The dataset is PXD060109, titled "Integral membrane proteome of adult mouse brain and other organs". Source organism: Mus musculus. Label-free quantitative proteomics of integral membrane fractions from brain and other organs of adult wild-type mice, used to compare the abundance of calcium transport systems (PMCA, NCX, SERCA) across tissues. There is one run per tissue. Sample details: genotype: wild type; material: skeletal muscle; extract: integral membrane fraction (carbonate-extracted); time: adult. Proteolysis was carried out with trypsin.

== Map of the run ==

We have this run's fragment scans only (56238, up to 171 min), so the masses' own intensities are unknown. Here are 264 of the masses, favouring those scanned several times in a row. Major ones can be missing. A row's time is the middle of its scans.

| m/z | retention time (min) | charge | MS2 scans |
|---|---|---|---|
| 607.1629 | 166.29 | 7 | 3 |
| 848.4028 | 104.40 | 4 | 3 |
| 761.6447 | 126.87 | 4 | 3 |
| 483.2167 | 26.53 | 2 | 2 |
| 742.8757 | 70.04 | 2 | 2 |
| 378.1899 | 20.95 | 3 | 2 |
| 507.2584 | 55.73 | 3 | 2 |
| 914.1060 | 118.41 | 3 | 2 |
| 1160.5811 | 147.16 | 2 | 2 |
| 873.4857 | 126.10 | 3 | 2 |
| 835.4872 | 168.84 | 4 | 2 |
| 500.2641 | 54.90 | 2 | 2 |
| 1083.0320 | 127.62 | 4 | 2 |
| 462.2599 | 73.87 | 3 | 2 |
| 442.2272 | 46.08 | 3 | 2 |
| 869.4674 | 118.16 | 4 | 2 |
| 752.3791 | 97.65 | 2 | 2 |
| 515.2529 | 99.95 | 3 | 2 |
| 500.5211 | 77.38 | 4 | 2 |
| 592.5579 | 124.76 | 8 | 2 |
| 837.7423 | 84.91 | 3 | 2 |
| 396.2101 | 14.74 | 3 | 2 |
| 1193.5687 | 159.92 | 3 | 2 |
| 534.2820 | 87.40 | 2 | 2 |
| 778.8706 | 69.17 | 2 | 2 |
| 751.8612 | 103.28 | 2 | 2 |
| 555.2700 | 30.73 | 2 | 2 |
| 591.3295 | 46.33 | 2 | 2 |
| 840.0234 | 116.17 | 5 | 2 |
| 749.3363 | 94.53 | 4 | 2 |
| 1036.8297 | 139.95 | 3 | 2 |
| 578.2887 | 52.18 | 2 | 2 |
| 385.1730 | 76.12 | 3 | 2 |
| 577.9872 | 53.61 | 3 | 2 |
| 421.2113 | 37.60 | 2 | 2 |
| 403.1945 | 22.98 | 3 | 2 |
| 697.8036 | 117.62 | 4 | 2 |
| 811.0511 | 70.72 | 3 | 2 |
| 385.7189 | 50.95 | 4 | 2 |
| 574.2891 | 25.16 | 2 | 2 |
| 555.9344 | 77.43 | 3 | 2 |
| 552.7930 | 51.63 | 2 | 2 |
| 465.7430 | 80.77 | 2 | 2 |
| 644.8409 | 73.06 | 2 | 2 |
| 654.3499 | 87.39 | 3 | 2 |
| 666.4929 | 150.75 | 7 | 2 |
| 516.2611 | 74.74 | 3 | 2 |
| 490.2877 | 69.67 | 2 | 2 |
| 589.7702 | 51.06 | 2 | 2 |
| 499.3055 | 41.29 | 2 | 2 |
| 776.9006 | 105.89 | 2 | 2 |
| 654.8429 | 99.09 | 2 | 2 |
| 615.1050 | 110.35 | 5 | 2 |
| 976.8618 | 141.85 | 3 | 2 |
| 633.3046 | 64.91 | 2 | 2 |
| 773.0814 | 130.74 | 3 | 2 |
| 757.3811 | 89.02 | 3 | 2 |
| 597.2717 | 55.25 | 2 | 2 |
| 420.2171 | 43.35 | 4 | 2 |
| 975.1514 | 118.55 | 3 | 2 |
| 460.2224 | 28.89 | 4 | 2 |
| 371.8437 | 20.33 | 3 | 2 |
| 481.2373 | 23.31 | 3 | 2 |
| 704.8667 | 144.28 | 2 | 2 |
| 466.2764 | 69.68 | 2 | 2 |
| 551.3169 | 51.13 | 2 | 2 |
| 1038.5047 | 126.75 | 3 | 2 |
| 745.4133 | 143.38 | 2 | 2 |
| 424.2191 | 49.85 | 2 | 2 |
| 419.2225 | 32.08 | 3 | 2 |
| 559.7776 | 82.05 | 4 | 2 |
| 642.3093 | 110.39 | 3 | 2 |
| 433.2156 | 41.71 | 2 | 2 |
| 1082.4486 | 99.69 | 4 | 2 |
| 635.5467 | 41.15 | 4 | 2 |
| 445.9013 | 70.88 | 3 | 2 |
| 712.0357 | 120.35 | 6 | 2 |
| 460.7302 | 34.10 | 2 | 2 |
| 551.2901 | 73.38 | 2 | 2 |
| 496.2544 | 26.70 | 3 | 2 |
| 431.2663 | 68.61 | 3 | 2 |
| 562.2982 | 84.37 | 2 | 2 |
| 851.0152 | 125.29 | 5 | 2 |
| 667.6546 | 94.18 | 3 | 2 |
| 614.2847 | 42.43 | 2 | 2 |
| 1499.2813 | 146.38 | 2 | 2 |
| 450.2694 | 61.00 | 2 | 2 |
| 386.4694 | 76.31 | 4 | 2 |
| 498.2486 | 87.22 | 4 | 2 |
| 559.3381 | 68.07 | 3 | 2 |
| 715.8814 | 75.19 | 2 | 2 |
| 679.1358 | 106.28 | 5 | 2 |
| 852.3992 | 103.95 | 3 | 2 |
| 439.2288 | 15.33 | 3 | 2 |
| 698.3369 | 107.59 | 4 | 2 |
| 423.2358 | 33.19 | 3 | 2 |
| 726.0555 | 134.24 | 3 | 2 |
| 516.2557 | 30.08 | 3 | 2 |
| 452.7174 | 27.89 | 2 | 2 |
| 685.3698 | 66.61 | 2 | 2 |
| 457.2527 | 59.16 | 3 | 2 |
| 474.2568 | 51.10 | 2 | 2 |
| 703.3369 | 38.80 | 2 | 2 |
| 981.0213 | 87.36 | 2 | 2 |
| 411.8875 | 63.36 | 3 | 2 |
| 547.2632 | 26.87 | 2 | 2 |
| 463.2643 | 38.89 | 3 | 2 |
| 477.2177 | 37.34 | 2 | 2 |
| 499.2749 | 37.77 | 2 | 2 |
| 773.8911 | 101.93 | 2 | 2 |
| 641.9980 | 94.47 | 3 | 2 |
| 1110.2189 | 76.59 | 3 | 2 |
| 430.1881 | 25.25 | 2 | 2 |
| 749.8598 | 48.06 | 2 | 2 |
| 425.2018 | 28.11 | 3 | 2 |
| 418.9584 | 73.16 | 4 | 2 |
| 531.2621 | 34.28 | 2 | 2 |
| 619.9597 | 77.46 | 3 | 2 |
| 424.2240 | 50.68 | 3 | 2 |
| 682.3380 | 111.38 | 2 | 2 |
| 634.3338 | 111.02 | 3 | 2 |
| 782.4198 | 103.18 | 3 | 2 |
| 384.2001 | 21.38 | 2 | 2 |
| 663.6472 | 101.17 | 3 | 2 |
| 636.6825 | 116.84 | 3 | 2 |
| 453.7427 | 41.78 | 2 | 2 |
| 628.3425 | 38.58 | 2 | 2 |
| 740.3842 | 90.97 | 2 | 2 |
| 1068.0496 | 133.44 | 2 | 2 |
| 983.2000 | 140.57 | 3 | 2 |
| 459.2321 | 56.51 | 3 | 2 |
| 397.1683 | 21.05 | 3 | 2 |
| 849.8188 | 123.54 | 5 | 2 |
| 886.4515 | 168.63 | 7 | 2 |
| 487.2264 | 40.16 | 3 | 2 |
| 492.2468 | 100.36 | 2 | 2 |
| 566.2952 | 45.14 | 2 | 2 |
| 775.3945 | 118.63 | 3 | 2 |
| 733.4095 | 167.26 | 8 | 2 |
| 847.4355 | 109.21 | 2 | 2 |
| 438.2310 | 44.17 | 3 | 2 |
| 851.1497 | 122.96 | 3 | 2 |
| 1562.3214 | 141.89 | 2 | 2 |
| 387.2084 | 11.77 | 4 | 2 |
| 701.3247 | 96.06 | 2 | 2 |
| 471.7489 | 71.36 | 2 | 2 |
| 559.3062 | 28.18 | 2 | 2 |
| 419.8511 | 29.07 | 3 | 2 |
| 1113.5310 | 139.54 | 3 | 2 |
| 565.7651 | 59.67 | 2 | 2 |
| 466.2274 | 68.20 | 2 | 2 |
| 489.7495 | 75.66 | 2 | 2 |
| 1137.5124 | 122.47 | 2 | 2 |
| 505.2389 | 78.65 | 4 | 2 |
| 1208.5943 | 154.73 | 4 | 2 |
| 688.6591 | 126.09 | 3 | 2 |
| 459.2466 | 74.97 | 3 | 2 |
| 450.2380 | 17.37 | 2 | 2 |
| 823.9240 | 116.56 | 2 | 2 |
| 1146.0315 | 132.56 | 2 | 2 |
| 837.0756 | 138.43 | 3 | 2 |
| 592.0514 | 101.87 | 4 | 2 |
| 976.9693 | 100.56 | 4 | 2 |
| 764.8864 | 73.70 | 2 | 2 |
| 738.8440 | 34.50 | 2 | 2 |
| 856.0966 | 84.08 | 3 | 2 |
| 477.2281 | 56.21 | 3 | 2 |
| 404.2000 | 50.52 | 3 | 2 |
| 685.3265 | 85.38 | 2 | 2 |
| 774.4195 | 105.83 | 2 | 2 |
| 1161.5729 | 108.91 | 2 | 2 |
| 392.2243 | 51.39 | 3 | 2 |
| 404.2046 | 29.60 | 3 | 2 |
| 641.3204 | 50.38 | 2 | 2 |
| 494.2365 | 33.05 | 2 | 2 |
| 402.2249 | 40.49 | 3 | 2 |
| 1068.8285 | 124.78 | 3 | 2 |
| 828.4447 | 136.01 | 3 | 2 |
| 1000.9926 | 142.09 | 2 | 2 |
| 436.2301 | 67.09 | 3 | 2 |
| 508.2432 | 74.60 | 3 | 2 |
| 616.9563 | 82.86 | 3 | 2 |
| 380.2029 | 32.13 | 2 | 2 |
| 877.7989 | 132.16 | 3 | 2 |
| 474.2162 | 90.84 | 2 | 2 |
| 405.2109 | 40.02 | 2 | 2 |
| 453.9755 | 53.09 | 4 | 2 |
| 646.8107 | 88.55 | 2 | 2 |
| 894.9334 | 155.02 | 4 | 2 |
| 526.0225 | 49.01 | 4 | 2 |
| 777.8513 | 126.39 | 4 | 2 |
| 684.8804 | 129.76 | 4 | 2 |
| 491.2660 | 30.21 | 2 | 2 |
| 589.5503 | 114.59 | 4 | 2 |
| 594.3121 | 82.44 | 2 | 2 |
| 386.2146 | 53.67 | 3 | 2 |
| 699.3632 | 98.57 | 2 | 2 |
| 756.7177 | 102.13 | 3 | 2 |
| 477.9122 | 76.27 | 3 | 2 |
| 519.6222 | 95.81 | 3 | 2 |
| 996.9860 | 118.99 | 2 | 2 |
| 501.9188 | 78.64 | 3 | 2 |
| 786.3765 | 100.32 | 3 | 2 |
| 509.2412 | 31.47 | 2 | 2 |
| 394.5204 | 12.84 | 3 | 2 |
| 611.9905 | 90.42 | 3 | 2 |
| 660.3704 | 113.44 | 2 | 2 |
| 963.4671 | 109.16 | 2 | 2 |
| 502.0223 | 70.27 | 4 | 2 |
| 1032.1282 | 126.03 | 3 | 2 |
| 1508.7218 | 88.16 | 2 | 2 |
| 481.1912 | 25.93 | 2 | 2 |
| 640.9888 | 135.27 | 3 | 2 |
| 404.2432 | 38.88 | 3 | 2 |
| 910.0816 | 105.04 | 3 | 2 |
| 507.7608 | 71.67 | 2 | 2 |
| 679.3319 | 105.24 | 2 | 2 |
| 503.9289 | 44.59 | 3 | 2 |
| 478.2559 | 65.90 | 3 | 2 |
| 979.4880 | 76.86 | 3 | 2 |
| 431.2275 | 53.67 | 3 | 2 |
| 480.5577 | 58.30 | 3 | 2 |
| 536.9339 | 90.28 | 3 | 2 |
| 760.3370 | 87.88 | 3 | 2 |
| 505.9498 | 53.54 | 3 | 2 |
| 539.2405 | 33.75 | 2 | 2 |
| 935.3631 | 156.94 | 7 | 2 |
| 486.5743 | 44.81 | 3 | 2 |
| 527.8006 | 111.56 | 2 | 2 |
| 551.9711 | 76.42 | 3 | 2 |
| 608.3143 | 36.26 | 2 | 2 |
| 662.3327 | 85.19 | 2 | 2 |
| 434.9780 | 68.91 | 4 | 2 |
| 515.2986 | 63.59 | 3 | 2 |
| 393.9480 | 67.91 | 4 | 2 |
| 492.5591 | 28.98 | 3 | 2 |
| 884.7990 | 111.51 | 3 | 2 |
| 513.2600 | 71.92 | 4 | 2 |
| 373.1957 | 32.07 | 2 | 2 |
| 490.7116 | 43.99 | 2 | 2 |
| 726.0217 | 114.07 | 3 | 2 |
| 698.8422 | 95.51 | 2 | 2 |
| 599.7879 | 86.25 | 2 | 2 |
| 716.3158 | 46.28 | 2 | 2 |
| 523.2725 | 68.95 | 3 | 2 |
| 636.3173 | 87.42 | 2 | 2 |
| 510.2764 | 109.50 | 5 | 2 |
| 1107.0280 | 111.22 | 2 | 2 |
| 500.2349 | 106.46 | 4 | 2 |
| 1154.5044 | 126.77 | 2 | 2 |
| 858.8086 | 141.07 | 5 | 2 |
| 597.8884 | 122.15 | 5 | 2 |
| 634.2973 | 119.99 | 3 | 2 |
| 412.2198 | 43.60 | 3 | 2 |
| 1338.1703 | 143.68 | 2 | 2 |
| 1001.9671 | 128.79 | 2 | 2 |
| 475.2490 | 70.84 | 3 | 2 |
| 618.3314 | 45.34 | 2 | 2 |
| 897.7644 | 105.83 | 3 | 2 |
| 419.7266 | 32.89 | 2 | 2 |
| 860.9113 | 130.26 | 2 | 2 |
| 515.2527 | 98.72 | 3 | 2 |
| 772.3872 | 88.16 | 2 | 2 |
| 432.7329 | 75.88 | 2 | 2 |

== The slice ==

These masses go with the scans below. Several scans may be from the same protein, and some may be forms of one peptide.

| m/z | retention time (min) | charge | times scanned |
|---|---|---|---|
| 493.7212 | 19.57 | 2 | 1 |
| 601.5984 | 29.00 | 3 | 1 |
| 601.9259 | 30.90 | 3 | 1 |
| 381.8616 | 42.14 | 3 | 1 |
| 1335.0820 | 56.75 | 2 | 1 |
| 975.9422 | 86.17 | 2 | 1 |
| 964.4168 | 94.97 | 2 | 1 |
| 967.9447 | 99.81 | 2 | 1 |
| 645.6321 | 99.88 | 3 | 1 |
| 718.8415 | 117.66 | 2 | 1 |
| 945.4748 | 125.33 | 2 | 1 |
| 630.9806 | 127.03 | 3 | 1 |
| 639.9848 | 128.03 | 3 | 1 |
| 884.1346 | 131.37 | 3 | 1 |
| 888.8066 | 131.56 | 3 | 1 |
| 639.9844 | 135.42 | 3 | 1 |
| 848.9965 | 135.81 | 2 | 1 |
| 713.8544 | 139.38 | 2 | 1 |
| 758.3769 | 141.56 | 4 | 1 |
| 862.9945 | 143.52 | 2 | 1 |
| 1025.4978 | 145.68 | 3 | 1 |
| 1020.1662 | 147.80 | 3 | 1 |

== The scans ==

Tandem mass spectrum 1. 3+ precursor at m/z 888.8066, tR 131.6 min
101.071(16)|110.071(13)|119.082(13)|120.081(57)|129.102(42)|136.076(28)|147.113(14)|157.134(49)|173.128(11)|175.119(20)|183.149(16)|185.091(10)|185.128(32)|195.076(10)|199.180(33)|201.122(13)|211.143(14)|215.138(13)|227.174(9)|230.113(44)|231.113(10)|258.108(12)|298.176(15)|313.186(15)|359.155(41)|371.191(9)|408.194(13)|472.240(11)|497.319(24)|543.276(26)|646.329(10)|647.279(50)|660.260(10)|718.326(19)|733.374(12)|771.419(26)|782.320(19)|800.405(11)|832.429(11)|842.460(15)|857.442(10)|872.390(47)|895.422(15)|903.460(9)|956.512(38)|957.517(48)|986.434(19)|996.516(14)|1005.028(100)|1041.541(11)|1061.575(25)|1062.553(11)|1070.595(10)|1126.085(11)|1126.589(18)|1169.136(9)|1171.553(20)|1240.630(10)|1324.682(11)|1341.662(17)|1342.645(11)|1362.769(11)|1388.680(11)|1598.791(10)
Assignments: none
Assignment: no confident match

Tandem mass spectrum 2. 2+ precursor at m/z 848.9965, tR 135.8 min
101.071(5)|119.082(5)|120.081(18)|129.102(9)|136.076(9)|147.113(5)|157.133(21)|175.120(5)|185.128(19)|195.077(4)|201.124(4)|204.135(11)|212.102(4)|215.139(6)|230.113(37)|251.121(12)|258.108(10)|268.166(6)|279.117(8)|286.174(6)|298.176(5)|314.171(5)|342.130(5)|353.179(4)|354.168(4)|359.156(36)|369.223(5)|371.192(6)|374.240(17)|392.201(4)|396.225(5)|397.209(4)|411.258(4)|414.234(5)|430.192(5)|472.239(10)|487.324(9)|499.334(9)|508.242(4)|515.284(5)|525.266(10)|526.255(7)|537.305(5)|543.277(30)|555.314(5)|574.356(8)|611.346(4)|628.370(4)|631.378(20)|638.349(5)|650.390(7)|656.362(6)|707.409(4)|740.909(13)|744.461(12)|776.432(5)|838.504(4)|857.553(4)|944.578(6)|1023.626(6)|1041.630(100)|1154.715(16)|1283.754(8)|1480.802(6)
Assignments: 147.113: y1+ | 204.135: y2+ | 374.240: y4+ | 487.324: y5+ | 574.356: y6+ | 631.378: y7+ | 744.461: y8+ | 857.553: y9+ | 944.578: y10+ | 1041.630: y11+ | 1154.715: y12+ | 1283.754: y13+ | 185.128: b2+ | 286.174: b3+ | 414.234: b4+ | 543.277: b5+ | 656.362: b6+ | 129.102: y1-H2O+ | 1023.626: y11-H2O+ | 268.166: b3-H2O+ | 396.225: b4-H2O+ | 397.209: b4-NH3+ | 525.266: b5-H2O+ | 526.255: b5-NH3+ | 638.349: b6-H2O+ | 157.133: a2+ | 515.284: a5+ | 628.370: a6+ | 201.124: int. SL | 212.102: int. TQ-H2O | 215.139: int. IT | 230.113: int. TQ | 258.108: int. QE | 298.176: int. LPS | 353.179: int. QEL-H2O | 359.156: int. TQE | 371.192: int. QEL | 411.258: int. LPSL | 472.239: int. ITQE | 555.314: int. PSLLGS | 101.071: imm(Q)
Assignment: AITQELPSLLGSIGLGK
Posterior probability: 0.99
Competing matches: n/a
From: Sarcalumenin (Srl, Q7TQ48)

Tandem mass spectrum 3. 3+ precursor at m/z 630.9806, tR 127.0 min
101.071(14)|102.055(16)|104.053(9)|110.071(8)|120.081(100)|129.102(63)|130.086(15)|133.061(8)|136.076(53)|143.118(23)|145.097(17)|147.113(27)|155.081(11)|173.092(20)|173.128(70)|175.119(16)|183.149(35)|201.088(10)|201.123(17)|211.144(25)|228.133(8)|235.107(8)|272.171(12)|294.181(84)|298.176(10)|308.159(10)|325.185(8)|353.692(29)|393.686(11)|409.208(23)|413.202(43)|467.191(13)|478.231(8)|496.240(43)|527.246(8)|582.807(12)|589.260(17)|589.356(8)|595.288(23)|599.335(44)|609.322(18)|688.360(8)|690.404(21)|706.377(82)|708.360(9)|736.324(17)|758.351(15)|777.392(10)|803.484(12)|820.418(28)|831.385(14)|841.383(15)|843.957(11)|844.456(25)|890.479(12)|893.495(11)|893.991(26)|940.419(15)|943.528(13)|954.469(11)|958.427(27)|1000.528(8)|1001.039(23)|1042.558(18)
Assignments: 147.113: y1+ | 294.181: y2+ | 409.208: y3+ | 496.240: y4+ | 609.322: y5+ | 706.377: y6+ | 353.692: y6++ | 820.418: y7+ | 201.088: b2+ | 958.427: b8+ | 129.102: y1-H2O+ | 130.086: y1-NH3+ | 478.231: y4-H2O+ | 688.360: y6-H2O+ | 589.260: b5-H2O+ | 736.324: b6-H2O+ | 940.419: b8-H2O+ | 102.055: a1+ | 173.092: a2+ | 173.128: int. IS-CO | 183.149: int. PI-CO | 201.123: int. IS | 211.144: int. PI | 228.133: int. IN | 235.107: int. AY | 298.176: int. PIS | 325.185: int. INP | 413.202: int. PISN(+0.98) | 467.191: int. DFFG | 120.081: imm(F) | 136.076: imm(Y)
Assignment: EAYKDFFGINPISN(+0.98)FK
Posterior probability: 0.99
Competing matches: n/a
From: Sarcalumenin (Srl, Q7TQ48)

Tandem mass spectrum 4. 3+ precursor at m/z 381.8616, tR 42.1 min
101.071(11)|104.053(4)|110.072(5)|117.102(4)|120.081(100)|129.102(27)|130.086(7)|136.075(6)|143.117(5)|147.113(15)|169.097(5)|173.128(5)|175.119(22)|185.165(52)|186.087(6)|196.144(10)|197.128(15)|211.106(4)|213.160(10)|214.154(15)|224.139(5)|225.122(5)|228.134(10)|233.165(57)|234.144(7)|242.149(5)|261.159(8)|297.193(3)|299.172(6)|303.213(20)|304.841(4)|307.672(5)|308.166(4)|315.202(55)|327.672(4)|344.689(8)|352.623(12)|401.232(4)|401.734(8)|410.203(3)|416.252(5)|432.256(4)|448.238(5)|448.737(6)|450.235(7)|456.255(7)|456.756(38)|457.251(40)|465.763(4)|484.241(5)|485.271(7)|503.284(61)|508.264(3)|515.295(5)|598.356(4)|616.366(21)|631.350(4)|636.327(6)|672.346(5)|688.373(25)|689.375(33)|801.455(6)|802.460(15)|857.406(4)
Assignments: 147.113: y1+ | 234.144: y2+ | 484.241: y4+ | 857.406: y7+ | 129.102: y1-H2O+ | 130.086: y1-NH3+ | 104.053: imm(M) | 136.075: imm(Y)
Assignment: TGKLEMSYSK
Posterior probability: 0.90
Competing matches: n/a
From: UDP-N-acetylglucosamine--dolichyl-phosphate N-acetylglucosaminephosphotransferase (Dpagt1, P42867)

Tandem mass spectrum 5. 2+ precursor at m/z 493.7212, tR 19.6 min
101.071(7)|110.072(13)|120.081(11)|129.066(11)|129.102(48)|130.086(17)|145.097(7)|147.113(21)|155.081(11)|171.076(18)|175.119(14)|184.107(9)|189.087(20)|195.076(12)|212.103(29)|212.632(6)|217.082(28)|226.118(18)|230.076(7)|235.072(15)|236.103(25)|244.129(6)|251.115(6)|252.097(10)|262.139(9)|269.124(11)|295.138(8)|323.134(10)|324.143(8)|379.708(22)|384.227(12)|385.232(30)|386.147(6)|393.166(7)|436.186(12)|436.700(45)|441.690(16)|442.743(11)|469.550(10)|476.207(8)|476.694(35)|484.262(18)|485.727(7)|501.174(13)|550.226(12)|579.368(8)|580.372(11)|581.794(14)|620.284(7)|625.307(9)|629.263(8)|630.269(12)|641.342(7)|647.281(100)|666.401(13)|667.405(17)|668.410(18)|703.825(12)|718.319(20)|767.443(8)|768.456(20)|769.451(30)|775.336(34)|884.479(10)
Assignments: 147.113: y1+ | 262.139: y2+ | 436.186: y3+ | 550.226: y4+ | 647.281: y5+ | 324.143: y5++ | 718.319: y6+ | 775.336: y7+ | 436.700: y8++ | 212.103: b2+ | 269.124: b3+ | 129.102: y1-H2O+ | 130.086: y1-NH3+ | 244.129: y2-H2O+ | 629.263: y5-H2O+ | 195.076: b2-NH3+ | 251.115: b3-H2O+ | 252.097: b3-NH3+ | 323.134: b4-NH3+ | 184.107: a2+ | 226.118: int. PGA | 386.147: int. PNC(+71.04) | 501.174: int. PNC(+71.04)D
Assignment: NPGAPNC(+71.04)DK
Posterior probability: 0.90
Competing matches: n/a
From: Sarcalumenin (Srl, Q7TQ48)

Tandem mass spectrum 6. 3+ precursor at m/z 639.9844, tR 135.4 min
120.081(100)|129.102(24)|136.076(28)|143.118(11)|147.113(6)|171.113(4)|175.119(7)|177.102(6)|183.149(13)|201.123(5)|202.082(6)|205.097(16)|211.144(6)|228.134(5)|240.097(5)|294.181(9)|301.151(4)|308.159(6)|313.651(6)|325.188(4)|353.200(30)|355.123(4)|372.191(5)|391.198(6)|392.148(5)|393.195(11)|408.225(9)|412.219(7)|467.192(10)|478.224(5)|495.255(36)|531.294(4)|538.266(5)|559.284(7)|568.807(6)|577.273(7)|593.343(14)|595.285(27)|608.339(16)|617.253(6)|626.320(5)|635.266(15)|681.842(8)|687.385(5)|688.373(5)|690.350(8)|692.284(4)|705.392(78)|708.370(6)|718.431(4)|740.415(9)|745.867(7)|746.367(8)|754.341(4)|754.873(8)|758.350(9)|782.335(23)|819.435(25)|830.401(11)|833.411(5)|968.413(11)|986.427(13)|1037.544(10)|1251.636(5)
Assignments: 147.113: y1+ | 294.181: y2+ | 408.225: y3+ | 495.255: y4+ | 608.339: y5+ | 705.392: y6+ | 353.200: y6++ | 819.435: y7+ | 568.807: y10++ | 392.148: b3+ | 635.266: b5+ | 782.335: b6+ | 986.427: b8+ | 129.102: y1-H2O+ | 391.198: y3-NH3+ | 478.224: y4-NH3+ | 687.385: y6-H2O+ | 617.253: b5-H2O+ | 968.413: b8-H2O+ | 754.341: a6+ | 143.118: int. GI-CO | 171.113: int. GI | 177.102: int. FG-CO | 183.149: int. PI-CO | 201.123: int. IS | 202.082: int. SN | 205.097: int. FG | 211.144: int. PI | 228.134: int. IN | 325.188: int. INP | 412.219: int. NPIS | 467.192: int. DFFG | 538.266: int. KDFF | 559.284: int. PISNF | 120.081: imm(F) | 136.076: imm(Y)
Assignment: (+27.99)-EAYKDFFGINPISNFK
Posterior probability: 0.85
Competing matches: n/a
From: Sarcalumenin (Srl, Q7TQ48)

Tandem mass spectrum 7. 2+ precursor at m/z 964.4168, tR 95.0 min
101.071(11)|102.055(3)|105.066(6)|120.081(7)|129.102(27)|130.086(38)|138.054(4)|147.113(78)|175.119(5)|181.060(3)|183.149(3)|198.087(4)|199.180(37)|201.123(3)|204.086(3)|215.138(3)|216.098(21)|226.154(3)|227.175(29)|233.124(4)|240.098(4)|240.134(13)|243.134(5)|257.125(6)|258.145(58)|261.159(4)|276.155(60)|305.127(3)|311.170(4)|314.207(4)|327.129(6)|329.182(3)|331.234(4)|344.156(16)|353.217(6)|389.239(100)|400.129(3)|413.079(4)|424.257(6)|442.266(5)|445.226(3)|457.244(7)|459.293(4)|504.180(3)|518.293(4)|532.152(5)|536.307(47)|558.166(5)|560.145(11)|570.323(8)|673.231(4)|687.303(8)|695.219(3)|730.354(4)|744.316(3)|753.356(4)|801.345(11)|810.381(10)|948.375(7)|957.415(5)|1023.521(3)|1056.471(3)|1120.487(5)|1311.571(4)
Assignments: 147.113: y1+ | 276.155: y2+ | 389.239: y3+ | 536.307: y4+ | 687.303: y5+ | 744.316: y6+ | 801.345: y7+ | 948.375: y8+ | 227.175: b2+ | 314.207: b3+ | 442.266: b4+ | 570.323: b5+ | 730.354: b6+ | 129.102: y1-H2O+ | 130.086: y1-NH3+ | 258.145: y2-H2O+ | 518.293: y4-H2O+ | 424.257: b4-H2O+ | 199.180: a2+ | 198.087: int. SQ-H2O | 201.123: int. LS | 215.138: int. LE-CO | 216.098: int. SQ | 243.134: int. LE | 257.125: int. QQ | 261.159: int. FL | 311.170: int. LSQ-H2O | 329.182: int. LSQ | 344.156: int. SQQ | 413.079: int. M(+15.99)GGC(+47.98) | 558.166: int. C(+57.02)SYM(+15.99) | 101.071: imm(Q) | 102.055: imm(E) | 120.081: imm(F)
Assignment: LLSQQC(+57.02)SYM(+15.99)GGC(+47.98)FLEK
Posterior probability: 0.90
Competing matches: n/a
From: Sarcalumenin (Srl, Q7TQ48)

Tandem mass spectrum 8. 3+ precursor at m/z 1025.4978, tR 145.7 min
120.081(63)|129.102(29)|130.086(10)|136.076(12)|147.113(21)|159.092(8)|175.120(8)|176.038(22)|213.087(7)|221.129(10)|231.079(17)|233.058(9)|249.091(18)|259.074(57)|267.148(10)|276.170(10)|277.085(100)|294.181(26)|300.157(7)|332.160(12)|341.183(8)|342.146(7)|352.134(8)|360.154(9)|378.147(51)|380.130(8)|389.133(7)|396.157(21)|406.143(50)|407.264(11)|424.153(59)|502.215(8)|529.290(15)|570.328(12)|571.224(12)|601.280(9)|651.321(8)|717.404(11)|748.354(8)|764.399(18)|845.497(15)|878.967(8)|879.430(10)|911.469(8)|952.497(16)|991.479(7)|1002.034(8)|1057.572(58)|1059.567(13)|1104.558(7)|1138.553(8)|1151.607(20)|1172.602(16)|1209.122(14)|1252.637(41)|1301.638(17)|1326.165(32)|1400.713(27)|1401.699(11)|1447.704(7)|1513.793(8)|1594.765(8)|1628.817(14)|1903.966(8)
Assignments: 147.113: y1+ | 294.181: y2+ | 407.264: y3+ | 570.328: y4+ | 717.404: y5+ | 845.497: y6+ | 1057.572: y8+ | 529.290: y8++ | 1172.602: y9+ | 1301.638: y10+ | 651.321: y10++ | 1400.713: y11+ | 1513.793: y12+ | 1628.817: y13+ | 878.967: y14++ | 1903.966: y15+ | 952.497: y15++ | 1002.034: y16++ | 1151.607: y19++ | 1209.122: y20++ | 1252.637: y21++ | 1326.165: y22++ | 176.038: b1+ | 277.085: b2+ | 424.153: b3+ | 571.224: b4+ | 129.102: y1-H2O+ | 130.086: y1-NH3+ | 276.170: y2-H2O+ | 213.087: b2-CH4SO+ | 259.074: b2-H2O+ | 360.154: b3-CH4SO+ | 406.143: b3-H2O+ | 249.091: a2+ | 396.157: a3+ | 300.157: int. GEL | 341.183: int. PDK | 389.133: int. SDGE | 764.399: int. PDKFYI | 120.081: imm(F) | 136.076: imm(Y)
Assignment: (+27.99)-M(+15.99)TFFSDGELVFKDIVEDPDKFYIFK
Posterior probability: 0.90
Competing matches: n/a
From: Sarcalumenin (Srl, Q7TQ48)

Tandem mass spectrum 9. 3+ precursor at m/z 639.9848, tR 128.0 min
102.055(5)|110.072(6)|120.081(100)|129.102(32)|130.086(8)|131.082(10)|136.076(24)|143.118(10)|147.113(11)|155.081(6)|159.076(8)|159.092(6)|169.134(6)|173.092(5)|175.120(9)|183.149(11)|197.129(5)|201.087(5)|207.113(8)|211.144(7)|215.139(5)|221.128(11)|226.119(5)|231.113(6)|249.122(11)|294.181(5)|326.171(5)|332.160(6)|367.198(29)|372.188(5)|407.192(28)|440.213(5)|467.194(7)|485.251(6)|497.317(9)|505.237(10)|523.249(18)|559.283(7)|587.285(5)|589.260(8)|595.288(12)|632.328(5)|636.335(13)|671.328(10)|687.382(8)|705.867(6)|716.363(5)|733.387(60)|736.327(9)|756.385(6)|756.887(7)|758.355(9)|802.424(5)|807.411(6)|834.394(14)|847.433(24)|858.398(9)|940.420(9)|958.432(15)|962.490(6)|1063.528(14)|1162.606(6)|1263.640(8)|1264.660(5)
Against scan 3, this peptide measures about 27.01 Da heavier. The peaks in common include that scan's b2+, b8+, y1+ and y2+. Moved by the same mass, divided by the ion's charge: that scan's y4+ to 523.249, y5+ to 636.335, y6+ to 733.387, y6++ to 367.198, y7+ to 847.433.
Assignments: 147.113: y1+ | 294.181: y2+ | 523.249: y4+ | 636.335: y5+ | 733.387: y6+ | 367.198: y6++ | 847.433: y7+ | 201.087: b2+ | 958.432: b8+ | 129.102: y1-H2O+ | 130.086: y1-NH3+ | 505.237: y4-H2O+ | 716.363: y6-NH3+ | 589.260: b5-H2O+ | 736.327: b6-H2O+ | 940.420: b8-H2O+ | 102.055: a1+ | 173.092: a2+ | 183.149: int. PI-CO | 211.144: int. PI | 326.171: int. PIS(+27.99) | 407.192: int. YKD | 440.213: int. NPIS(+27.99) | 467.194: int. DFFG | 587.285: int. PIS(+27.99)NF | 120.081: imm(F) | 136.076: imm(Y)
Assignment: EAYKDFFGINPIS(+27.99)NFK
Posterior probability: 0.90
Competing matches: n/a
From: Sarcalumenin (Srl, Q7TQ48)

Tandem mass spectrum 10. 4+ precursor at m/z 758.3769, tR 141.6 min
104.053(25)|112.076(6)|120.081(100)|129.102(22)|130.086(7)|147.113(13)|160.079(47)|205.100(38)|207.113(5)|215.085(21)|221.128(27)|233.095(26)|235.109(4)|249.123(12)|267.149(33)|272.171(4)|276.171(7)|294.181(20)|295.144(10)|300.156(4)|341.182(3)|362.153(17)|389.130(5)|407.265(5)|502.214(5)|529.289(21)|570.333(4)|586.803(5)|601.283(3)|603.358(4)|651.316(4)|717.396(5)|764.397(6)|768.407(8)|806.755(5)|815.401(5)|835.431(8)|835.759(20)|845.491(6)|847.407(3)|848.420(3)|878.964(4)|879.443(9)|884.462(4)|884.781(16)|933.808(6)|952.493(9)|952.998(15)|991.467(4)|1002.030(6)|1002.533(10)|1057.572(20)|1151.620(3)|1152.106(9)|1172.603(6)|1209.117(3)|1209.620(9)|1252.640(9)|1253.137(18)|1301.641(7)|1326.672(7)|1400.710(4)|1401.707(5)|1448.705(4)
Compared with scan 8, this peptide measures about 43.99 Da lighter. The peaks in common include that scan's y9+, y10+, y11+, y14++, y15++, y16++, y20++ and y21++. Shifted by that mass: that scan's b2+ to 233.095.
Assignments: 147.113: y1+ | 294.181: y2+ | 407.265: y3+ | 570.333: y4+ | 717.396: y5+ | 845.491: y6+ | 1057.572: y8+ | 529.289: y8++ | 1172.603: y9+ | 586.803: y9++ | 1301.641: y10+ | 1400.710: y11+ | 878.964: y14++ | 952.493: y15++ | 1002.030: y16++ | 1209.117: y20++ | 1252.640: y21++ | 835.431: y21+++ | 233.095: b2+ | 129.102: y1-H2O+ | 130.086: y1-NH3+ | 276.171: y2-H2O+ | 215.085: b2-H2O+ | 362.153: b3-H2O+ | 205.100: a2+ | 207.113: int. FS-CO | 221.128: int. TF-CO | 235.109: int. FS | 249.123: int. TF | 267.149: int. FF-CO | 295.144: int. FF | 300.156: int. GEL | 341.182: int. PDK | 389.130: int. SDGE | 651.316: int. PDKFY | 764.397: int. PDKFYI | 104.053: imm(M) | 120.081: imm(F) | 835.759: y21+++ isotope | 952.998: y15++ isotope | 1002.533: y16++ isotope | 1209.620: y20++ isotope | 1253.137: y21++ isotope | 1401.707: y11+ isotope
Assignment: MTFFSDGELVFKDIVEDPDKFYIFK
Posterior probability: 0.99
Competing matches: n/a
From: Sarcalumenin (Srl, Q7TQ48)

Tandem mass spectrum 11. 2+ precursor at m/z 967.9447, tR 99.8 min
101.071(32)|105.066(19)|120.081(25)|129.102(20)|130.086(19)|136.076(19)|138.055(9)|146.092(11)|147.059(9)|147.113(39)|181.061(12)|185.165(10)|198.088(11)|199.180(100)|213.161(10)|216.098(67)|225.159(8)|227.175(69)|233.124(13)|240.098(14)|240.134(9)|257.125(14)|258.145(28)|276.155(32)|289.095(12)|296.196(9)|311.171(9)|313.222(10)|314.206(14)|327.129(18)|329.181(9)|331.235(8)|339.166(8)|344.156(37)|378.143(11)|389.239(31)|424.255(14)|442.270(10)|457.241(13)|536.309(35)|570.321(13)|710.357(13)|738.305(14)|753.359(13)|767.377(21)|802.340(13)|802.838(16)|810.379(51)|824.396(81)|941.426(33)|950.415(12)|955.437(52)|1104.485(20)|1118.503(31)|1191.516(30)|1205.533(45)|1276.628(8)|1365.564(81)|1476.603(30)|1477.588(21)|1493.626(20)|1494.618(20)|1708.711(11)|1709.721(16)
Against scan 7, this peptide measures about 7.06 Da heavier. The peaks in common include scan 7's b2+, b3+, b4+, b5+, y1+, y2+, y3+ and y4+. Shifted by that mass: scan 7's y8+ to 955.437.
Assignments: 147.113: y1+ | 276.155: y2+ | 389.239: y3+ | 536.309: y4+ | 710.357: y5+ | 767.377: y6+ | 824.396: y7+ | 955.437: y8+ | 1118.503: y9+ | 1205.533: y10+ | 1365.564: y11+ | 1493.626: y12+ | 1708.711: y14+ | 227.175: b2+ | 314.206: b3+ | 442.270: b4+ | 570.321: b5+ | 129.102: y1-H2O+ | 130.086: y1-NH3+ | 258.145: y2-H2O+ | 1476.603: y12-NH3+ | 738.305: y12-H2O++ | 802.340: y13-H2O++ | 802.838: y13-NH3++ | 296.196: b3-H2O+ | 424.255: b4-H2O+ | 199.180: a2+ | 198.088: int. SQ-H2O | 216.098: int. SQ | 257.125: int. QQ | 289.095: int. QC(+57.02) | 311.171: int. LSQ-H2O | 329.181: int. LSQ | 344.156: int. SQQ | 457.241: int. LSQQ | 101.071: imm(Q) | 120.081: imm(F) | 136.076: imm(Y) | 1494.618: y12+ isotope | 1709.721: y14+ isotope
Assignment: LLSQQC(+57.02)SYMGGC(+71.04)FLEK
Posterior probability: 0.90
Competing matches: n/a
From: Sarcalumenin (Srl, Q7TQ48)

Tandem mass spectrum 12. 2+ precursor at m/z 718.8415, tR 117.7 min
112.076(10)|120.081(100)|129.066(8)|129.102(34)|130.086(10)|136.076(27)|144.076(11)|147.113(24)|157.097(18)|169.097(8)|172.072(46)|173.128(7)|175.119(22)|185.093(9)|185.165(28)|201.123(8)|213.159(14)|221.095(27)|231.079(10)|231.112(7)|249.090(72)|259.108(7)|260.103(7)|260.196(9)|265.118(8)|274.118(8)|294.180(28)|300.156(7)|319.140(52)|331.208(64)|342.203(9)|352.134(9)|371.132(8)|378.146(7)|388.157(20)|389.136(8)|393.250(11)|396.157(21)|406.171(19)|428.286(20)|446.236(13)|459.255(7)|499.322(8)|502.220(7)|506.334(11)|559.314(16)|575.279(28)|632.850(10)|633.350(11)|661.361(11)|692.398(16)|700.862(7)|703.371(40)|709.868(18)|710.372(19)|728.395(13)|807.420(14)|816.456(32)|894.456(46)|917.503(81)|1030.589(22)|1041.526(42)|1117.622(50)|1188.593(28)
Assignments: 147.113: y1+ | 294.180: y2+ | 393.250: y3+ | 506.334: y4+ | 692.398: y6+ | 807.420: y7+ | 894.456: y8+ | 1041.526: y9+ | 1188.593: y10+ | 249.090: b2+ | 396.157: b3+ | 129.102: y1-H2O+ | 130.086: y1-NH3+ | 185.093: b2-CH4SO+ | 231.079: b2-H2O+ | 378.146: b3-H2O+ | 221.095: a2+ | 300.156: int. GEL | 342.203: int. ELV | 120.081: imm(F)
Assignment: M(+15.99)TFFSDGELVFK
Posterior probability: 0.99
Competing matches: n/a
From: Sarcalumenin (Srl, Q7TQ48)

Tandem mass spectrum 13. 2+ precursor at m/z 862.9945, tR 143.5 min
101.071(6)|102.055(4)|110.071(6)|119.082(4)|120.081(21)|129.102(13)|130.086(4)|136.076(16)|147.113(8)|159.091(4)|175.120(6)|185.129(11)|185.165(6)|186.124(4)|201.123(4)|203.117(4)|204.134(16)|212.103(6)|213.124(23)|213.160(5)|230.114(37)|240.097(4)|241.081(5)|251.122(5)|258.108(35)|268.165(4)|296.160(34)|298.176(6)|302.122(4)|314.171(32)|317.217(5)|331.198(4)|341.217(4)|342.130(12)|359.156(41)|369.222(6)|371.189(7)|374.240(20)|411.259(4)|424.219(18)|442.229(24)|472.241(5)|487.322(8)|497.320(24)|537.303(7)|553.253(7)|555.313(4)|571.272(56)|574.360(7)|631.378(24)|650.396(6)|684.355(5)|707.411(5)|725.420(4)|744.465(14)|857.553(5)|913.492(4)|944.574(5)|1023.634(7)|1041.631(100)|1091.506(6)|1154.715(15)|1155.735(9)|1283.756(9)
Against scan 2, the neutral mass is about 28.00 Da heavier. Shared peaks include that scan's y6+, y7+, y8+, y9+, y10+, y11+, y12+ and y13+. Moved by the same mass: that scan's b2+ to 213.124, b3+ to 314.171, b4+ to 442.229, b5+ to 571.272, b6+ to 684.355.
Assignments: 147.113: y1+ | 204.134: y2+ | 317.217: y3+ | 374.240: y4+ | 487.322: y5+ | 574.360: y6+ | 631.378: y7+ | 744.465: y8+ | 857.553: y9+ | 944.574: y10+ | 1041.631: y11+ | 1154.715: y12+ | 1283.756: y13+ | 213.124: b2+ | 314.171: b3+ | 442.229: b4+ | 571.272: b5+ | 684.355: b6+ | 129.102: y1-H2O+ | 130.086: y1-NH3+ | 186.124: y2-H2O+ | 296.160: b3-H2O+ | 424.219: b4-H2O+ | 185.129: a2+ | 201.123: int. SL | 212.103: int. TQ-H2O | 230.114: int. TQ | 240.097: int. QE-H2O | 258.108: int. QE | 298.176: int. LPS | 341.217: int. IGLG | 359.156: int. TQE | 411.259: int. LPSL | 472.241: int. ITQE | 555.313: int. PSLLGS | 101.071: imm(Q) | 102.055: imm(E)
Assignment: (+27.99)-AITQELPSLLGSIGLGK
Posterior probability: 0.85
Competing matches: n/a
From: Sarcalumenin (Srl, Q7TQ48)

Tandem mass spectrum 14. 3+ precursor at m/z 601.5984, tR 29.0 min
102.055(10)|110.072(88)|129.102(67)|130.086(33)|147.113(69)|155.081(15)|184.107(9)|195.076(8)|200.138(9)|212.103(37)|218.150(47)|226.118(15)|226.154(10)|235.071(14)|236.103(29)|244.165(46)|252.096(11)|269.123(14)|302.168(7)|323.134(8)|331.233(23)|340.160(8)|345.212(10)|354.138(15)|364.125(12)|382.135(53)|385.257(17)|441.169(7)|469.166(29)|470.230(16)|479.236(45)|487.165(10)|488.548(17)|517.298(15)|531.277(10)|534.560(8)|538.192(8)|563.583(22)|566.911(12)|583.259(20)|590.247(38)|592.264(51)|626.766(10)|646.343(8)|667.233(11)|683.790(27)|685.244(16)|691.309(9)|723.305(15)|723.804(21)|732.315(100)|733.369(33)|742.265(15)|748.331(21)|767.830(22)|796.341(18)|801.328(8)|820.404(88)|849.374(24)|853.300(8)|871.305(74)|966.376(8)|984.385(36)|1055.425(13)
Compared with scan 5, this peptide measures about 816.35 Da heavier. The peaks in common include that scan's b2+, b3+ and y1+. Moved by the same mass, divided by the ion's charge: scan 5's y5++ to 732.315 (y13++ here).
Assignments: 147.113: y1+ | 244.165: y2+ | 345.212: y3+ | 531.277: y5+ | 691.309: y6+ | 748.331: y7+ | 849.374: y8+ | 626.766: y11++ | 683.790: y12++ | 732.315: y13++ | 767.830: y14++ | 796.341: y15++ | 563.583: y16+++ | 212.103: b2+ | 269.123: b3+ | 340.160: b4+ | 129.102: y1-H2O+ | 130.086: y1-NH3+ | 226.154: y2-H2O+ | 723.305: y13-H2O++ | 723.804: y13-NH3++ | 195.076: b2-NH3+ | 252.096: b3-NH3+ | 323.134: b4-NH3+ | 184.107: a2+ | 226.118: int. PGA | 102.055: imm(E)
Assignment: NPGAPNC(+57.02)DKTGC(+57.02)GETPK
Posterior probability: 0.99
Competing matches: n/a
From: Sarcalumenin (Srl, Q7TQ48)

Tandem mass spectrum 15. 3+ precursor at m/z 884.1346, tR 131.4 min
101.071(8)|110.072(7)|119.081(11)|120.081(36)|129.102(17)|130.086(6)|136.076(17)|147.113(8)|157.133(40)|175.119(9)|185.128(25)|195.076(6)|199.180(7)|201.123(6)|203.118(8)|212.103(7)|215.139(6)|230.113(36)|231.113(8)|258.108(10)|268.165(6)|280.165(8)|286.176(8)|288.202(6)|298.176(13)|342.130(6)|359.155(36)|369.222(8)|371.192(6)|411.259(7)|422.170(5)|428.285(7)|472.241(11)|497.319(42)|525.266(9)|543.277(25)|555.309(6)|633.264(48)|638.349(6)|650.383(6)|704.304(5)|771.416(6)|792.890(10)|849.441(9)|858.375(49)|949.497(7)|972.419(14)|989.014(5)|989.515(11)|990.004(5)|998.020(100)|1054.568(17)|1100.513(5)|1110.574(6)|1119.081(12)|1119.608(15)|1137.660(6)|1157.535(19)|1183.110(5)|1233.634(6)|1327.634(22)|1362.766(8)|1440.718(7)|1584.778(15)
Compared with scan 2, this peptide measures about 953.40 Da heavier. The peaks in common include scan 2's b2+, b3+, b5+ and y1+. Moved by the same mass: that scan's y2+ to 1157.535 (y11+ here), y4+ to 1327.634 (y13+ here), y5+ to 1440.718 (y14+ here), y7+ to 1584.778 (y16+ here).
Assignments: 147.113: y1+ | 422.170: y3+ | 633.264: y5+ | 704.304: y6+ | 858.375: y8+ | 972.419: y9+ | 1100.513: y10+ | 1157.535: y11+ | 1327.634: y13+ | 1440.718: y14+ | 1584.778: y16+ | 792.890: y16++ | 849.441: y17++ | 949.497: y19++ | 998.020: y20++ | 1054.568: y21++ | 1119.081: y22++ | 1183.110: y23++ | 1233.634: y24++ | 185.128: b2+ | 286.176: b3+ | 543.277: b5+ | 129.102: y1-H2O+ | 130.086: y1-NH3+ | 989.014: y20-H2O++ | 989.515: y20-NH3++ | 1110.574: y22-NH3++ | 268.165: b3-H2O+ | 525.266: b5-H2O+ | 638.349: b6-H2O+ | 1362.766: b14-H2O+ | 157.133: a2+ | 201.123: int. SL | 212.103: int. NP | 215.139: int. IT | 230.113: int. TQ | 258.108: int. QE | 280.165: int. LPS-H2O | 298.176: int. LPS | 359.155: int. TQE | 371.192: int. QEL | 411.259: int. LPSL | 472.241: int. ITQE | 555.309: int. PSLLGS | 101.071: imm(Q)
Assignment: AITQELPSLLGSIGLGKNPGAPNC(+57.02)DK
Posterior probability: 0.99
Competing matches: n/a
From: Sarcalumenin (Srl, Q7TQ48)

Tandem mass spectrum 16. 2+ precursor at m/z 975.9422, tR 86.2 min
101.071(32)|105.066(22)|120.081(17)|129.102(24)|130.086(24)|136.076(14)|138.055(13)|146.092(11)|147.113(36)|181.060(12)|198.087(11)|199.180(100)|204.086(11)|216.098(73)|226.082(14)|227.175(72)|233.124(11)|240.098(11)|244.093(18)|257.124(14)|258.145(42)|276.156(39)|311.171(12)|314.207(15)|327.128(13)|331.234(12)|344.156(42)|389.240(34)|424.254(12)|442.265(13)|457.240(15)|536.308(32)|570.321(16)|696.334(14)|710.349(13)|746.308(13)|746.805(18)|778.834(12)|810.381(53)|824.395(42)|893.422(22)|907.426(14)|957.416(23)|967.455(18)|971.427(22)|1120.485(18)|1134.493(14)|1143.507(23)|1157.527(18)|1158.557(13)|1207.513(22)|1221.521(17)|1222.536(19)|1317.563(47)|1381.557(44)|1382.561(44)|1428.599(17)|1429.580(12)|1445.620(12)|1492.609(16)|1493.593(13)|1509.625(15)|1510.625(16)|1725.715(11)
Against scan 11, this peptide measures about 15.99 Da heavier. Recurring here: that scan's b2+, b3+, b4+, b5+, y1+, y2+, y3+ and y4+. Moved by the same mass: scan 11's y11+ to 1381.557, y12+ to 1509.625.
Assignments: 147.113: y1+ | 276.156: y2+ | 389.240: y3+ | 536.308: y4+ | 696.334: y5+ | 810.381: y7+ | 957.416: y8+ | 1120.485: y9+ | 1207.513: y10+ | 1381.557: y11+ | 1509.625: y12+ | 227.175: b2+ | 314.207: b3+ | 442.265: b4+ | 570.321: b5+ | 129.102: y1-H2O+ | 130.086: y1-NH3+ | 258.145: y2-H2O+ | 893.422: y8-CH4SO+ | 1143.507: y10-CH4SO+ | 1317.563: y11-CH4SO+ | 1445.620: y12-CH4SO+ | 746.308: y12-H2O++ | 746.805: y12-NH3++ | 424.254: b4-H2O+ | 199.180: a2+ | 198.087: int. SQ-H2O | 216.098: int. SQ | 257.124: int. QQ | 344.156: int. SQQ | 457.240: int. LSQQ | 101.071: imm(Q) | 120.081: imm(F) | 136.076: imm(Y) | 1382.561: y11+ isotope | 1510.625: y12+ isotope
Assignment: LLSQQC(+71.04)SYM(+15.99)GGC(+57.02)FLEK
Posterior probability: 0.90
Competing matches: n/a
From: Sarcalumenin (Srl, Q7TQ48)

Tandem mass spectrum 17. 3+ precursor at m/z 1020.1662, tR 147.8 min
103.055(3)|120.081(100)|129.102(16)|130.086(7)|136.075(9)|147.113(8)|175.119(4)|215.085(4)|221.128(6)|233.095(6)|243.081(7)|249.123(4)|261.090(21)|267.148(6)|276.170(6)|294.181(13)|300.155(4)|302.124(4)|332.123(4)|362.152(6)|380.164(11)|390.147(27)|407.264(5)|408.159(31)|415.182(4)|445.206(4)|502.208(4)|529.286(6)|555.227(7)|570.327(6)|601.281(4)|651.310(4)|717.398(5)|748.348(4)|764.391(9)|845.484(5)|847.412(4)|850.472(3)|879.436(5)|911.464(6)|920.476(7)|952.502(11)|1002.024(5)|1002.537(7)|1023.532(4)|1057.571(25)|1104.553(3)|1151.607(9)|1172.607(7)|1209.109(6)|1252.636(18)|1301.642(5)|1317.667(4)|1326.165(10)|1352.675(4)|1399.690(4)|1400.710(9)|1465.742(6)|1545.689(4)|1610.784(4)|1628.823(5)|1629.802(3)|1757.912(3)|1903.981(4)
Relative to scan 8, this peptide measures about 15.99 Da lighter. Shared peaks include scan 8's y13+, y15+, y15++, y16++, y19++, y20++, y21++ and y22++. Shifted by that mass: scan 8's b2+ to 261.090, b3+ to 408.159, b4+ to 555.227.
Assignments: 147.113: y1+ | 294.181: y2+ | 407.264: y3+ | 570.327: y4+ | 717.398: y5+ | 845.484: y6+ | 1057.571: y8+ | 529.286: y8++ | 1172.607: y9+ | 1301.642: y10+ | 1400.710: y11+ | 1628.823: y13+ | 1903.981: y15+ | 952.502: y15++ | 1002.024: y16++ | 1151.607: y19++ | 1209.109: y20++ | 1252.636: y21++ | 1326.165: y22++ | 1399.690: y23++ | 261.090: b2+ | 408.159: b3+ | 555.227: b4+ | 1545.689: b13+ | 879.436: b15++ | 129.102: y1-H2O+ | 130.086: y1-NH3+ | 276.170: y2-H2O+ | 1317.667: y22-NH3++ | 243.081: b2-H2O+ | 390.147: b3-H2O+ | 233.095: a2+ | 380.164: a3+ | 221.128: int. TF-CO | 249.123: int. TF | 300.155: int. GEL | 415.182: int. DGEL | 651.310: int. PDKFY | 120.081: imm(F) | 136.075: imm(Y)
Assignment: (+27.99)-MTFFSDGELVFKDIVEDPDKFYIFK
Posterior probability: 0.75
Competing matches: MT(+27.99)FFSDGELVFKDIVEDPDKFYIFK 0.15
From: Sarcalumenin (Srl, Q7TQ48)

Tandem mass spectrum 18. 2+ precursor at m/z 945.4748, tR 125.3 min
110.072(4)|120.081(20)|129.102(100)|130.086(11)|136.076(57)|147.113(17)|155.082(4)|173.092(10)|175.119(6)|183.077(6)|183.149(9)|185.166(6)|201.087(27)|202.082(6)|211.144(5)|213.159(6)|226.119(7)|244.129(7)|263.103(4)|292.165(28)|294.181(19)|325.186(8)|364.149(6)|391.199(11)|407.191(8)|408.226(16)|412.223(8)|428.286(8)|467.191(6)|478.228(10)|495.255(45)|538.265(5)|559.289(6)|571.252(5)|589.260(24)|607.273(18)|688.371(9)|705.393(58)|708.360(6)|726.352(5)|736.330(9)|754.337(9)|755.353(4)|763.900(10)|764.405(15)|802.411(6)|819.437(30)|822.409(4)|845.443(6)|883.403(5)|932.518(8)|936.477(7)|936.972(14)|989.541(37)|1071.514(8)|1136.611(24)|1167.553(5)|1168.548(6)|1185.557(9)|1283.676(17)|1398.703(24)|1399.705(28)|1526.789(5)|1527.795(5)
Compared with scan 3, the neutral mass is about 0.98 Da lighter. The peaks in common include that scan's b2+, y1+ and y2+. Moved by the same mass: that scan's y3+ to 408.226, y4+ to 495.255, y6+ to 705.393, y7+ to 819.437.
Assignments: 147.113: y1+ | 294.181: y2+ | 408.226: y3+ | 495.255: y4+ | 705.393: y6+ | 819.437: y7+ | 932.518: y8+ | 989.541: y9+ | 1136.611: y10+ | 1283.676: y11+ | 1398.703: y12+ | 1526.789: y13+ | 763.900: y13++ | 845.443: y14++ | 201.087: b2+ | 364.149: b3+ | 607.273: b5+ | 754.337: b6+ | 1071.514: b9+ | 1185.557: b10+ | 129.102: y1-H2O+ | 130.086: y1-NH3+ | 391.199: y3-NH3+ | 478.228: y4-NH3+ | 688.371: y6-NH3+ | 802.411: y7-NH3+ | 183.077: b2-H2O+ | 589.260: b5-H2O+ | 736.330: b6-H2O+ | 883.403: b7-H2O+ | 1167.553: b10-H2O+ | 173.092: a2+ | 936.477: prec-H2O++ | 183.149: int. PI-CO | 202.082: int. SN | 211.144: int. PI | 244.129: int. KD | 263.103: int. DF | 292.165: int. YK | 325.186: int. INP | 407.191: int. YKD | 467.191: int. DFFG | 538.265: int. KDFF | 559.289: int. PISNF | 120.081: imm(F) | 136.076: imm(Y) | 764.405: y13++ isotope | 936.972: prec-H2O++ isotope | 1168.548: b10-H2O+ isotope | 1399.705: y12+ isotope | 1527.795: y13+ isotope
Assignment: EAYKDFFGINPISNFK
Posterior probability: 0.99
Competing matches: n/a
From: Sarcalumenin (Srl, Q7TQ48)

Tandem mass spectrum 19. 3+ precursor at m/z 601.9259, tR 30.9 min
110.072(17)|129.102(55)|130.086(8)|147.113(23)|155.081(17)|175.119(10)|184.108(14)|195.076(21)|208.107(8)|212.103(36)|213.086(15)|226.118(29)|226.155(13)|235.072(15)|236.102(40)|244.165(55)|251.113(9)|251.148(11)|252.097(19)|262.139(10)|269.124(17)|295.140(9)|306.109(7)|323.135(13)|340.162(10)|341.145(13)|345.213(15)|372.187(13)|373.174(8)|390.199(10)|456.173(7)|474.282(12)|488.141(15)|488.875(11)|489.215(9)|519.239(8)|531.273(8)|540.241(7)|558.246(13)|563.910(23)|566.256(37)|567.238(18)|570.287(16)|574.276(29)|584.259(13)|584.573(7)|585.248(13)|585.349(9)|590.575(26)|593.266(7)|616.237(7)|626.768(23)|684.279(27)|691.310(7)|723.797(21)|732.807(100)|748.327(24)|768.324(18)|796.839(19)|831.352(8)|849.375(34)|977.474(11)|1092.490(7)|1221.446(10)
Relative to scan 14, this peptide measures about 0.98 Da heavier. Recurring here: scan 14's y1+, y2+, y3+, y5+, y6+, y7+, y8+ and y11++. Moved by the same mass, divided by the ion's charge: that scan's y12++ to 684.279, y13++ to 732.807, y14++ to 768.324, y15++ to 796.839, y16+++ to 563.910.
Assignments: 147.113: y1+ | 244.165: y2+ | 345.213: y3+ | 531.273: y5+ | 691.310: y6+ | 748.327: y7+ | 849.375: y8+ | 977.474: y9+ | 1092.490: y10+ | 626.768: y11++ | 684.279: y12++ | 732.807: y13++ | 768.324: y14++ | 796.839: y15++ | 563.910: y16+++ | 212.103: b2+ | 269.124: b3+ | 340.162: b4+ | 129.102: y1-H2O+ | 130.086: y1-NH3+ | 226.155: y2-H2O+ | 723.797: y13-H2O++ | 195.076: b2-NH3+ | 251.113: b3-H2O+ | 252.097: b3-NH3+ | 323.135: b4-NH3+ | 184.108: a2+ | 155.081: int. PG | 213.086: int. PN(+0.98) | 226.118: int. PGA | 341.145: int. GAPN(+0.98) | 488.141: int. PN(+0.98)C(+57.02)D | 616.237: int. PN(+0.98)C(+57.02)DK
Assignment: NPGAPN(+0.98)C(+57.02)DKTGC(+57.02)GETPK
Posterior probability: 0.99
Competing matches: n/a
From: Sarcalumenin (Srl, Q7TQ48)

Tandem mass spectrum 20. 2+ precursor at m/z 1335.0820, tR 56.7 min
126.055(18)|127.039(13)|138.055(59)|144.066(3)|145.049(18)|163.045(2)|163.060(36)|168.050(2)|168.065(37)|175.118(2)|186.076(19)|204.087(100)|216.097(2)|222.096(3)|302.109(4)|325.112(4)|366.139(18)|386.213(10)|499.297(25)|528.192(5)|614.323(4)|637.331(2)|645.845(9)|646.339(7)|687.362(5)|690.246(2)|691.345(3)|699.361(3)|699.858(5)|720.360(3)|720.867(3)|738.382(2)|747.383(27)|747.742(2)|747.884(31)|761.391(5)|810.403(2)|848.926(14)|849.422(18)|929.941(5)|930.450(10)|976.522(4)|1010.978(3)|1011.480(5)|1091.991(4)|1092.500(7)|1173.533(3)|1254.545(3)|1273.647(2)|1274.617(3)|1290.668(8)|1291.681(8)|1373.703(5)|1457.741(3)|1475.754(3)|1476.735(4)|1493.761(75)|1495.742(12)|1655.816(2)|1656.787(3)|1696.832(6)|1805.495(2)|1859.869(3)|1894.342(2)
Assignments: 175.118: y1+ | 386.213: y3+ | 499.297: y4+ | 614.323: y5+ | 761.391: y6+ | 976.522: y8+ | 216.097: b2+ | 138.055: oxonium HexNAc fragment | 144.066: oxonium HexNAc fragment | 168.065: oxonium HexNAc-2H2O | 186.076: oxonium HexNAc-H2O | 204.087: oxonium HexNAc | 366.139: oxonium HexHexNAc | 528.192: oxonium Hex2HexNAc | 645.845: Y0++ | 747.383: Y1++ | 848.926: Y2++ | 929.941: Y3++ | 1010.978: Y4++ | 1091.991: Y5++ | 1290.668: Y0+ | 1493.761: Y1+ | 1696.832: Y2+ | 747.884: Y1++ isotope | 849.422: Y2++ isotope | 930.450: Y3++ isotope | 1011.480: Y4++ isotope | 1092.500: Y5++ isotope | 1291.681: Y0+ isotope
Assignment: TN(+1378.48)VSKFDLPNR
Posterior probability: 0.90
Competing matches: n/a
From: Sarcalumenin (Srl, Q7TQ48)

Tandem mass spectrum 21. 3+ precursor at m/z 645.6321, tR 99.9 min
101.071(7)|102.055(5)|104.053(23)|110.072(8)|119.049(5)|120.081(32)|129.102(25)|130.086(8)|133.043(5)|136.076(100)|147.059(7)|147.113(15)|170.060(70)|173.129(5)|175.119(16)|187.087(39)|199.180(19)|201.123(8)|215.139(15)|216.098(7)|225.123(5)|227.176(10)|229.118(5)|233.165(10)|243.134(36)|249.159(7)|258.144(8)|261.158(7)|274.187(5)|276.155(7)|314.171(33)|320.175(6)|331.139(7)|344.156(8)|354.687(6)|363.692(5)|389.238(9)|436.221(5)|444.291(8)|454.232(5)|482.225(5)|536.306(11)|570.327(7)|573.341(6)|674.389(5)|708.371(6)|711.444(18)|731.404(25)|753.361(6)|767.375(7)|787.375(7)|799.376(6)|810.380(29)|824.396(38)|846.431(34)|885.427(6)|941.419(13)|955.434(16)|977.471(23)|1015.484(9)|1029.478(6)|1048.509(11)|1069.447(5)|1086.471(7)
The same neutral mass as scan 11, in a different charge state and at about the same time. Recurring here: scan 11's b5+, y1+, y2+, y3+, y4+, y6+, y7+ and y8+.
Assignments: 147.113: y1+ | 276.155: y2+ | 389.238: y3+ | 536.306: y4+ | 767.375: y6+ | 824.396: y7+ | 955.434: y8+ | 227.176: b2+ | 570.327: b5+ | 129.102: y1-H2O+ | 130.086: y1-NH3+ | 258.144: y2-H2O+ | 799.376: b7-H2O+ | 199.180: a2+ | 344.156: int. SQQ | 101.071: imm(Q) | 102.055: imm(E) | 104.053: imm(M) | 120.081: imm(F) | 133.043: imm(C(cam)) | 136.076: imm(Y)
Assignment: LLSQQC(+57.02)SYMGGC(+71.04)FLEK
Posterior probability: 0.75
Competing matches: n/a
From: Sarcalumenin (Srl, Q7TQ48), if the peptide is right

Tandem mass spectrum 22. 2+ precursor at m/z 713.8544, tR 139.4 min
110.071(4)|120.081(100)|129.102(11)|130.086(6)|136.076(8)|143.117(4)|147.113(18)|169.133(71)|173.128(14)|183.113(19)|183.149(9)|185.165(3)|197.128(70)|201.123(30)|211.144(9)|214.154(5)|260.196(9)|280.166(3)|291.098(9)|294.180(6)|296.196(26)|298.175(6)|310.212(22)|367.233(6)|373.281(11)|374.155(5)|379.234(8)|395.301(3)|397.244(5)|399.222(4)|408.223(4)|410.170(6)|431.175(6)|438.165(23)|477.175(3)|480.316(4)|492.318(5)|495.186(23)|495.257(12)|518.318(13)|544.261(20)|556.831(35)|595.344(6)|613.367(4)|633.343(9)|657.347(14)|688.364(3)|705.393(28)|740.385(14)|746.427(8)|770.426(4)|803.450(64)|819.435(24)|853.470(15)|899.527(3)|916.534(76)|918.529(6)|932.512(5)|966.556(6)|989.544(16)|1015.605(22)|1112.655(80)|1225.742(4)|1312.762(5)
Against scan 6, the neutral mass is about 491.24 Da lighter. Shared peaks include scan 6's y1+, y2+, y3+, y4+, y6+ and y7+. Moved by the same mass: scan 6's b6+ to 291.098 (b2+ here), b8+ to 495.186 (b4+ here).
Assignments: 147.113: y1+ | 294.180: y2+ | 408.223: y3+ | 495.257: y4+ | 705.393: y6+ | 819.435: y7+ | 932.512: y8+ | 989.544: y9+ | 291.098: b2+ | 438.165: b3+ | 495.186: b4+ | 129.102: y1-H2O+ | 130.086: y1-NH3+ | 688.364: y6-NH3+ | 633.343: y11-H2O++ | 477.175: b4-H2O+ | 410.170: a3+ | 280.166: int. PIS-H2O | 298.175: int. PIS | 120.081: imm(F)
Assignment: (+27.99)-DFFGINPISNFK
Posterior probability: 0.85
Competing matches: n/a
From: Sarcalumenin (Srl, Q7TQ48)

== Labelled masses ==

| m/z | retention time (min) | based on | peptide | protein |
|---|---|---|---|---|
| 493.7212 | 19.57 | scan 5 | NPGAPNC(+71.04)DK | Srl |
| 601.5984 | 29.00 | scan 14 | NPGAPNC(+57.02)DKTGC(+57.02)GETPK | Srl |
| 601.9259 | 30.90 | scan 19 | NPGAPN(+0.98)C(+57.02)DKTGC(+57.02)GETPK | Srl |
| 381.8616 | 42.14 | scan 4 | TGKLEMSYSK | Dpagt1 |
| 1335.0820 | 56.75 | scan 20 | TN(+1378.48)VSKFDLPNR | Srl |
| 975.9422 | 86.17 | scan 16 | LLSQQC(+71.04)SYM(+15.99)GGC(+57.02)FLEK | Srl |
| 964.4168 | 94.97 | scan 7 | LLSQQC(+57.02)SYM(+15.99)GGC(+47.98)FLEK | Srl |
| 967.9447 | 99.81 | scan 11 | LLSQQC(+57.02)SYMGGC(+71.04)FLEK | Srl |
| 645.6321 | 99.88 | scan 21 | LLSQQC(+57.02)SYMGGC(+71.04)FLEK (uncertain) | Srl, if the peptide is right |
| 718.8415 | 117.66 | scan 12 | M(+15.99)TFFSDGELVFK | Srl |
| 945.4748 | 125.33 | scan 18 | EAYKDFFGINPISNFK | Srl |
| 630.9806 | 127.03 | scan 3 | EAYKDFFGINPISN(+0.98)FK | Srl |
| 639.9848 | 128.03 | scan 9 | EAYKDFFGINPIS(+27.99)NFK | Srl |
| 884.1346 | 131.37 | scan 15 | AITQELPSLLGSIGLGKNPGAPNC(+57.02)DK | Srl |
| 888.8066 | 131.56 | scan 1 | not assigned | - |
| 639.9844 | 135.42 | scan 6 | (+27.99)-EAYKDFFGINPISNFK | Srl |
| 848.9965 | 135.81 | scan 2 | AITQELPSLLGSIGLGK | Srl |
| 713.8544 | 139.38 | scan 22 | (+27.99)-DFFGINPISNFK | Srl |
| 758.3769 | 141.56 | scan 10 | MTFFSDGELVFKDIVEDPDKFYIFK | Srl |
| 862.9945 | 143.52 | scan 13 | (+27.99)-AITQELPSLLGSIGLGK | Srl |
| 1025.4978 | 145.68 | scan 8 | (+27.99)-M(+15.99)TFFSDGELVFKDIVEDPDKFYIFK | Srl |
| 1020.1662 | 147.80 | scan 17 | (+27.99)-MTFFSDGELVFKDIVEDPDKFYIFK (site uncertain) | Srl |

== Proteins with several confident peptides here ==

- Scans 2, 3, 5, 6, 7, 8, 9, 10, 11, 12, 13, 14, 15, 16, 17, 18, 19, 20 and 22: 10 peptides of Sarcalumenin (Srl, Q7TQ48). These scans cover residues 357-381, 387-429 and 433-466 of its 472 residues. Scan 21 may belong here too.